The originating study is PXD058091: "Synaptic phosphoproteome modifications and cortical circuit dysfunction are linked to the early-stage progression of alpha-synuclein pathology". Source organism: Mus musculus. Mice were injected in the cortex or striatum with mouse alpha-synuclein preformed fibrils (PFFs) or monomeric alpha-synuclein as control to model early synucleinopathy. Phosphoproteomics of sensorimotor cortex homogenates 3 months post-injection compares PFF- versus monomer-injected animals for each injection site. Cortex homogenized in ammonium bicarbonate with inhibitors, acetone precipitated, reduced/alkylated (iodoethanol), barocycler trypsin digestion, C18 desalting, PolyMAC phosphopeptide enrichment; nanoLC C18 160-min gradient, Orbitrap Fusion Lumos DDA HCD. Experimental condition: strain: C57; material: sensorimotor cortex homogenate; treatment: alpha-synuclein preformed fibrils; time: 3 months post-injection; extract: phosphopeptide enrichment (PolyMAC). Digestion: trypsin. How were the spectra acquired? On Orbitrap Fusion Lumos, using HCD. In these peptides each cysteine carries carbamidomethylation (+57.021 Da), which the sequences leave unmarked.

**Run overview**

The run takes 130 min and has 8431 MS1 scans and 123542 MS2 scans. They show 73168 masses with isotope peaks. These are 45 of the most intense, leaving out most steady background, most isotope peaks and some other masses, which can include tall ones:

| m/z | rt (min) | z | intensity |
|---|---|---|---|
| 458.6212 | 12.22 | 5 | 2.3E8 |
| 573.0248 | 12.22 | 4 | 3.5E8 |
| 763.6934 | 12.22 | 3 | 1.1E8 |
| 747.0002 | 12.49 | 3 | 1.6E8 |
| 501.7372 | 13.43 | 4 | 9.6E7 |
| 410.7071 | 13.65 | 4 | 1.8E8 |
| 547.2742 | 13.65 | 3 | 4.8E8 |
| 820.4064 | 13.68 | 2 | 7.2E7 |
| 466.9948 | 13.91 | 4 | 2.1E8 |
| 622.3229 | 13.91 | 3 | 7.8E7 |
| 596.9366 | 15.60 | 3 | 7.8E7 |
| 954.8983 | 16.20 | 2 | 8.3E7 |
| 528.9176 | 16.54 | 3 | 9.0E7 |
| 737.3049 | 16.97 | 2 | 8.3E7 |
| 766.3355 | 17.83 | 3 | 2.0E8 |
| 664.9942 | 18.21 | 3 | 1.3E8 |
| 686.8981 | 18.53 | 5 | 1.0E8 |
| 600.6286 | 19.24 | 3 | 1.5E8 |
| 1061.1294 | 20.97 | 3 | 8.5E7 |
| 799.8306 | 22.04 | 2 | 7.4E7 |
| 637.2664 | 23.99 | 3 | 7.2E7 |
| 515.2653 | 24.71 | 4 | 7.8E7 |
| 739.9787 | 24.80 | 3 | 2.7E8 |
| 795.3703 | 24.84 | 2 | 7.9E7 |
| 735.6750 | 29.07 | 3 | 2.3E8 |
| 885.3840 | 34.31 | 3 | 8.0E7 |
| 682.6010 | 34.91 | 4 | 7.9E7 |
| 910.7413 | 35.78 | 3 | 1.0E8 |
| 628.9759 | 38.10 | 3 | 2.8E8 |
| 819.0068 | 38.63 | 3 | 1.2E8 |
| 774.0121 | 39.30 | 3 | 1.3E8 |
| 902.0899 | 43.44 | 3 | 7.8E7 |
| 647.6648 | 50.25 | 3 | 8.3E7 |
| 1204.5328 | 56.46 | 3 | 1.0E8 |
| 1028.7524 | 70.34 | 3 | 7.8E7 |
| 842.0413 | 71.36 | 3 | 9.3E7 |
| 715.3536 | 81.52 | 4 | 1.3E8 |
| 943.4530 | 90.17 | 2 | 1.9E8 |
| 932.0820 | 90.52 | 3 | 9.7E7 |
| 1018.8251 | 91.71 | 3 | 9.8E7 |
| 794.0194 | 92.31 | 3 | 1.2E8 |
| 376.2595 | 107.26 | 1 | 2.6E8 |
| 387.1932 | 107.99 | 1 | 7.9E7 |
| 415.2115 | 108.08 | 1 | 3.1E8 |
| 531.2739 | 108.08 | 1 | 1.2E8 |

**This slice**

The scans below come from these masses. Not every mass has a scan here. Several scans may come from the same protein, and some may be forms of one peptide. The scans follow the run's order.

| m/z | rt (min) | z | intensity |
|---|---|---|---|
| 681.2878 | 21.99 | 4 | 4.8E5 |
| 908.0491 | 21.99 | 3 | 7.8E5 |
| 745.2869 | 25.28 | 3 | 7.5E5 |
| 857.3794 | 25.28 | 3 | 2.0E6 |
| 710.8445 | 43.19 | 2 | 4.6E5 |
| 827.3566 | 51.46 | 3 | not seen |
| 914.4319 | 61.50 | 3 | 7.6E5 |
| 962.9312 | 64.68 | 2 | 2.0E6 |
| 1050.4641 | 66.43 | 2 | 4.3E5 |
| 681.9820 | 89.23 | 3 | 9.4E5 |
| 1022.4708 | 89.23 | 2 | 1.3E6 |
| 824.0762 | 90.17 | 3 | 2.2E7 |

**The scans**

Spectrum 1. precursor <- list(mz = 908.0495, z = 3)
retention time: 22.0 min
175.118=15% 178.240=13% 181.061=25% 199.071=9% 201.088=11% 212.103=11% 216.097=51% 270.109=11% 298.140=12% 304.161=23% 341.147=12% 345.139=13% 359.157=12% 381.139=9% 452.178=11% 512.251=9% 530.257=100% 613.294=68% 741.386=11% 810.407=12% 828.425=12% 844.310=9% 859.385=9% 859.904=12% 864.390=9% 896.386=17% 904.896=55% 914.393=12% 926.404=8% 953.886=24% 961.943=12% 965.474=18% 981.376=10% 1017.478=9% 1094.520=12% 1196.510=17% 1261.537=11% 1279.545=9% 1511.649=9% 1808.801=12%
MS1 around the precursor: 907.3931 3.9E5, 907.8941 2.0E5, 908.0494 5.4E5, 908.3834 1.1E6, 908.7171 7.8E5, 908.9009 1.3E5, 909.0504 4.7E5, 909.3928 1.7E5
Assignment: SQEGTAEIPAECQEEHSKT(ph)PEER - 99%
Source protein: 182 kDa tankyrase-1-binding protein (Tnks1bp1, P58871)
Annotated peaks: 175.118 -> y1, 199.071 -> b2-17, 201.088 -> internal-AE, 216.097 -> b2, 298.140 -> internal-PAE, 304.161 -> y2, 345.139 -> b3, 359.157 -> internal-EGTA, 512.251 -> y4-18, 530.257 -> y4, 613.294 -> y5-98, 741.386 -> y6-98, 828.425 -> y7-98, 896.386 -> b9-17, 904.896 -> y15-98(2+), 926.404 -> y7, 953.886 -> y15(2+), 965.474 -> y8-98, 1094.520 -> y9-98, 1511.649 -> y12-98, 1808.801 -> y15-98

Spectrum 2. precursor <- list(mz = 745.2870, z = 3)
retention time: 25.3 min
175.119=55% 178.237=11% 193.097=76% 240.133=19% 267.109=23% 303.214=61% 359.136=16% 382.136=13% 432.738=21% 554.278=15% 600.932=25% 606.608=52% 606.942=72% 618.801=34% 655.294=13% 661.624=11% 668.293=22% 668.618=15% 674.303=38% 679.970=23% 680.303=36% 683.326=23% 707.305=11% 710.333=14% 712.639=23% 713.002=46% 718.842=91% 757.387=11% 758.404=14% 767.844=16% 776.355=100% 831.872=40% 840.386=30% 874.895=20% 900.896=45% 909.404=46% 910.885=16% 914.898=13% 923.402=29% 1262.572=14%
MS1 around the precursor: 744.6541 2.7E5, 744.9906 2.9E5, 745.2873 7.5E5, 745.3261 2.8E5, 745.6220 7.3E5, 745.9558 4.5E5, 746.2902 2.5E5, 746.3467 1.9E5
Assignment: GYS(ph)S(ph)QDAEEQDREFEKR - 70%; GY(ph)SS(ph)QDAEEQDREFEKR - 25%
Source protein: 182 kDa tankyrase-1-binding protein (Tnks1bp1, P58871)
Annotated peaks (first sequence): 175.119 -> y1, 193.097 -> a2, 303.214 -> y2, 432.738 -> y6(2+), 554.278 -> y8(2+), 618.801 -> y9(2+), 683.326 -> y10(2+), 710.333 -> y11-17(2+), 718.842 -> y11(2+), 767.844 -> y12-17(2+), 776.355 -> y12(2+), 831.872 -> y13-17(2+), 840.386 -> y13(2+), 874.895 -> y14-98(2+)

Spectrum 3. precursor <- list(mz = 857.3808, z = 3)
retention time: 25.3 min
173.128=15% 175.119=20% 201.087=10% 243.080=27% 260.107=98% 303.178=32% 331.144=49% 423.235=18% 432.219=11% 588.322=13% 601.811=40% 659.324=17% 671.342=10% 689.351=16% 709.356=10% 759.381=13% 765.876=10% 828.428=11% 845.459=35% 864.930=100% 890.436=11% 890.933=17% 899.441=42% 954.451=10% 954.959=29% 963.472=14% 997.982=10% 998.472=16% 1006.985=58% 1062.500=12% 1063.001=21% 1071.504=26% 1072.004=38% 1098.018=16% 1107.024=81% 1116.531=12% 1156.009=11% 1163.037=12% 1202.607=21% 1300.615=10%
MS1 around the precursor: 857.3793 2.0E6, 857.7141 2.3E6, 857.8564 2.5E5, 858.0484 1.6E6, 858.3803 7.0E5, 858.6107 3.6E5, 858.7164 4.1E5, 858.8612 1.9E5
Assignment: MQAESQS(ph)PTNVDLEDKEREQR - 99%
Source protein: 182 kDa tankyrase-1-binding protein (Tnks1bp1, P58871)
Annotated peaks: 175.119 -> y1, 201.087 -> internal-AE, 243.080 -> b2-17, 260.107 -> b2, 303.178 -> y2, 331.144 -> b3, 423.235 -> y6(2+), 432.219 -> y3, 588.322 -> y4, 601.811 -> y9(2+), 659.324 -> y10(2+), 765.876 -> y12(2+), 828.428 -> y6-17, 845.459 -> y6, 864.930 -> y14(2+), 899.441 -> y15-98(2+), 963.472 -> y16-98(2+), 1006.985 -> y17-98(2+), 1107.024 -> y19-98(2+), 1156.009 -> y19(2+), 1202.607 -> y9, 1300.615 -> y10-17

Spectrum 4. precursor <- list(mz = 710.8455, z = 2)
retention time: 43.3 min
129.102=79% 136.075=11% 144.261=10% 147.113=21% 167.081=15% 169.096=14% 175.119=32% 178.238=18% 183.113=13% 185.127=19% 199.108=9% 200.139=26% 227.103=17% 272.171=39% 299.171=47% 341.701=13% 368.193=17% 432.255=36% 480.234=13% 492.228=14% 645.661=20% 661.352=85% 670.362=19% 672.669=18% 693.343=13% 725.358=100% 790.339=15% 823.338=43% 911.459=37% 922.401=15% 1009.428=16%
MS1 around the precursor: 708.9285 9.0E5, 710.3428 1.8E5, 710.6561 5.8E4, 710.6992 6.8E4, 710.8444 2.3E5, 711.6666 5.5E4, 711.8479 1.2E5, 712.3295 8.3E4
Assignment: LANISVPASES(ph)PR - 90%; LANISVPAS(ph)ESPR - 10%
Source protein: 182 kDa tankyrase-1-binding protein (Tnks1bp1, P58871)
Annotated peaks (first sequence): 169.096 -> internal-PA, 175.119 -> y1, 185.127 -> b2, 272.171 -> y2, 299.171 -> b3, 725.358 -> y7-98, 823.338 -> y7, 911.459 -> y9-98, 922.401 -> y8, 1009.428 -> y9

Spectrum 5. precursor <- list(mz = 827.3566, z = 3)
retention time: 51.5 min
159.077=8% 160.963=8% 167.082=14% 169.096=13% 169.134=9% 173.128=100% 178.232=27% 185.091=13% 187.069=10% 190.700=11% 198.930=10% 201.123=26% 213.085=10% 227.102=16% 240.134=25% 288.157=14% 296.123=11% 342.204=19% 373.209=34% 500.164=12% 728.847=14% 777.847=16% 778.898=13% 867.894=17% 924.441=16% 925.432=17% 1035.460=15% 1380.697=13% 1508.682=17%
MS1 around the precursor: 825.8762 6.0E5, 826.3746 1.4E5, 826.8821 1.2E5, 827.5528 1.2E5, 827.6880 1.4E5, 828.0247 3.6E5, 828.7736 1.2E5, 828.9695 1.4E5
Assignment: SLSSGFS(ph)PEEAQQQDEEFEKK - 75%; SLSS(ph)GFSPEEAQQQDEEFEKK - 10%
Source protein: 182 kDa tankyrase-1-binding protein (Tnks1bp1, P58871)
Annotated peaks (first sequence): 173.128 -> a2, 201.123 -> b2, 288.157 -> b3, 867.894 -> y14(2+), 924.441 -> y7, 1035.460 -> y8-17, 1508.682 -> y12

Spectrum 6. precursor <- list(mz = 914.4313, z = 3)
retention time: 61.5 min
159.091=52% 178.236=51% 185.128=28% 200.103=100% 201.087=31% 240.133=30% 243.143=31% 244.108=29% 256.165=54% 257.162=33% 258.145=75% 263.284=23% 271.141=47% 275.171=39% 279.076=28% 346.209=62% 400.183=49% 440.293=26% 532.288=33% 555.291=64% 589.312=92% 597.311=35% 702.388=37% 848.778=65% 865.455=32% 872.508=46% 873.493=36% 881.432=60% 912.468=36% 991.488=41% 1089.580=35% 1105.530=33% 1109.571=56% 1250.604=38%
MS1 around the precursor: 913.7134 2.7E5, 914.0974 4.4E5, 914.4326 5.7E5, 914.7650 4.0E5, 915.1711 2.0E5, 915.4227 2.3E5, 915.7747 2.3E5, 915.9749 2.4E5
Assignment: AAGAELKDRQS(ph)PSTCSEGLLGWAQK selected as M+1 - 85%
Source protein: 182 kDa tankyrase-1-binding protein (Tnks1bp1, P58871)
Annotated peaks: 159.091 -> immonium W, 200.103 -> b3, 201.087 -> internal-AE, 243.143 -> a4, 244.108 -> internal-GW, 257.162 -> y2-18, 258.145 -> y2-17, 271.141 -> b4, 275.171 -> y2, 346.209 -> y3, 400.183 -> b5, 532.288 -> y4, 555.291 -> b11-98(2+), 589.312 -> y5, 702.388 -> y6, 872.508 -> y8, 881.432 -> prec-98(3+), 1109.571 -> b11-98, 1250.604 -> y23-98(2+)

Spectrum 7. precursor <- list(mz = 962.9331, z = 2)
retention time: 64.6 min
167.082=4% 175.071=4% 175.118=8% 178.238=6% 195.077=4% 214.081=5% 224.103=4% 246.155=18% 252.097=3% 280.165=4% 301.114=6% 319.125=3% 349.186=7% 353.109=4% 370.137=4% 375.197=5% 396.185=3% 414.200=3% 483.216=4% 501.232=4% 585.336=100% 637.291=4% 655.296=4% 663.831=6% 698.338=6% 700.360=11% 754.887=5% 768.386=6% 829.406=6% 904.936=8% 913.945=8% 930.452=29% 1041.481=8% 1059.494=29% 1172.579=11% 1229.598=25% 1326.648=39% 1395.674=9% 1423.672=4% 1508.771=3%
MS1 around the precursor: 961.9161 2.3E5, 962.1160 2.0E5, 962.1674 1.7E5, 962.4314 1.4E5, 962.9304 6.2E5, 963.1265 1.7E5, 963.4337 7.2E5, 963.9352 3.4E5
Assignment: SSGSLS(ph)PGLETEDPLEAR - 99%
Source protein: 182 kDa tankyrase-1-binding protein (Tnks1bp1, P58871)
Annotated peaks: 175.071 -> b2, 175.118 -> y1, 214.081 -> b3-18, 246.155 -> y2, 301.114 -> b4-18, 319.125 -> b4, 375.197 -> y3, 414.200 -> b5-18, 501.232 -> b6-98, 585.336 -> y5, 655.296 -> b8-98, 663.831 -> y12(2+), 698.338 -> y13-98(2+), 700.360 -> y6, 754.887 -> y14-98(2+), 768.386 -> b9-98, 829.406 -> y7, 913.945 -> prec-98(2+), 930.452 -> y8, 1041.481 -> y9-18, 1059.494 -> y9, 1172.579 -> y10, 1229.598 -> y11, 1326.648 -> y12, 1395.674 -> y13-98, 1508.771 -> y14-98

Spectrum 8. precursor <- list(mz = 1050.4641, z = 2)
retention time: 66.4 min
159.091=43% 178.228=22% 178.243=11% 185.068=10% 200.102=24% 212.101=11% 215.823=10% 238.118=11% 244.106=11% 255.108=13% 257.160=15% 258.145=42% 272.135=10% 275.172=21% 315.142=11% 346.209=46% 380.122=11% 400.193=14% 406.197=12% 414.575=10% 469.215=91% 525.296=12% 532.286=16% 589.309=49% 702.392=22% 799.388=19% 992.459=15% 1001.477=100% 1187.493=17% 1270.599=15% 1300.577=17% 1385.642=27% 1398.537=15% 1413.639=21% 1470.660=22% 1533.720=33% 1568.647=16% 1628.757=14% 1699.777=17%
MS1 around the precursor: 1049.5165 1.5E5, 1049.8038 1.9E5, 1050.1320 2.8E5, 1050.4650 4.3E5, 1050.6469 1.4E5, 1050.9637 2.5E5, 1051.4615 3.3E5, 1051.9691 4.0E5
Assignment: DRQS(ph)PSTCSEGLLGWAQK - 90%
Source protein: 182 kDa tankyrase-1-binding protein (Tnks1bp1, P58871)
Annotated peaks: 159.091 -> immonium W, 200.102 -> internal-AQ, 244.106 -> internal-GW, 255.108 -> b2-17, 257.160 -> y2-18, 258.145 -> y2-17, 272.135 -> b2, 275.172 -> y2, 346.209 -> y3, 400.193 -> b3, 469.215 -> b4-98, 532.286 -> y4, 589.309 -> y5, 702.392 -> y6, 1001.477 -> prec-98(2+), 1398.537 -> b12, 1413.639 -> b13-98, 1470.660 -> b14-98, 1533.720 -> y14, 1568.647 -> b14

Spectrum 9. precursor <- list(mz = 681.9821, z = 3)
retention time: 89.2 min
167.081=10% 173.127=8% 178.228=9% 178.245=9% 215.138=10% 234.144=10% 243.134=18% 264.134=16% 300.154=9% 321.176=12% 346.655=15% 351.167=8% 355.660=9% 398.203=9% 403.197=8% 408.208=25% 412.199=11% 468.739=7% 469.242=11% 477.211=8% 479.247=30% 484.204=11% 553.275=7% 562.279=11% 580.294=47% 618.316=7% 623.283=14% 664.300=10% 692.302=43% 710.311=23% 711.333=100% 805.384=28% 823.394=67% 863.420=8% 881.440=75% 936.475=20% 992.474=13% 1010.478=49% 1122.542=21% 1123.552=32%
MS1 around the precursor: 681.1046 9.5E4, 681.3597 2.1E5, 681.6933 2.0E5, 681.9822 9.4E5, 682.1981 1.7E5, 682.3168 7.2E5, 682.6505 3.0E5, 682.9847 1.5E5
Assignment: S(ph)PPSGSQSLLEGIMTASSSK - 98%
Source protein: 182 kDa tankyrase-1-binding protein (Tnks1bp1, P58871)
Annotated peaks: 167.081 -> b2-98, 215.138 -> internal-LE-28, 234.144 -> y2, 243.134 -> internal-LE, 264.134 -> b3-98, 300.154 -> internal-LEG, 321.176 -> y3, 351.167 -> b4-98, 403.197 -> internal-GIMT, 408.208 -> y4, 479.247 -> y5, 553.275 -> y11-18(2+), 562.279 -> y11(2+), 580.294 -> y6, 623.283 -> b7-98, 710.311 -> b8-98, 711.333 -> y7, 823.394 -> b9-98, 863.420 -> y9-18, 881.440 -> y9, 936.475 -> b10-98, 992.474 -> y10-18, 1010.478 -> y10, 1122.542 -> b12-98, 1123.552 -> y11

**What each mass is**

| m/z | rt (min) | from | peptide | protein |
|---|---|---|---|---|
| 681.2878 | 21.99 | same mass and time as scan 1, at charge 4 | SQEGTAEIPAECQEEHSKT(ph)PEER | Tnks1bp1 |
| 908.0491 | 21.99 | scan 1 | SQEGTAEIPAECQEEHSKT(ph)PEER | Tnks1bp1 |
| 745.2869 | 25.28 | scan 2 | GYS(ph)S(ph)QDAEEQDREFEKR (site uncertain) | Tnks1bp1 |
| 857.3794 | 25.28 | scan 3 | MQAESQS(ph)PTNVDLEDKEREQR | Tnks1bp1 |
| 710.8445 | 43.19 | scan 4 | LANISVPASES(ph)PR (site uncertain) | Tnks1bp1 |
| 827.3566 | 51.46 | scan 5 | SLSSGFS(ph)PEEAQQQDEEFEKK (site uncertain) | Tnks1bp1 |
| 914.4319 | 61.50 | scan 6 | AAGAELKDRQS(ph)PSTCSEGLLGWAQK selected as M+1 | Tnks1bp1 |
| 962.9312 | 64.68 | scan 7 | SSGSLS(ph)PGLETEDPLEAR | Tnks1bp1 |
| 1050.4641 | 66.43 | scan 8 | DRQS(ph)PSTCSEGLLGWAQK | Tnks1bp1 |
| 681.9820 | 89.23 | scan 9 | S(ph)PPSGSQSLLEGIMTASSSK | Tnks1bp1 |
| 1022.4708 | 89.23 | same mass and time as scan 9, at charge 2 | S(ph)PPSGSQSLLEGIMTASSSK | Tnks1bp1 |
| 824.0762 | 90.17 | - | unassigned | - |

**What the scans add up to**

- Scans 1, 2, 3, 4, 5, 6, 7, 8 and 9: 9 peptides of 182 kDa tankyrase-1-binding protein (Tnks1bp1, P58871). These scans cover residues 220-242, 290-302, 703-727, 909-925, 974-994, 1057-1077, 1370-1387 and 1437-1456 of its 1720 residues.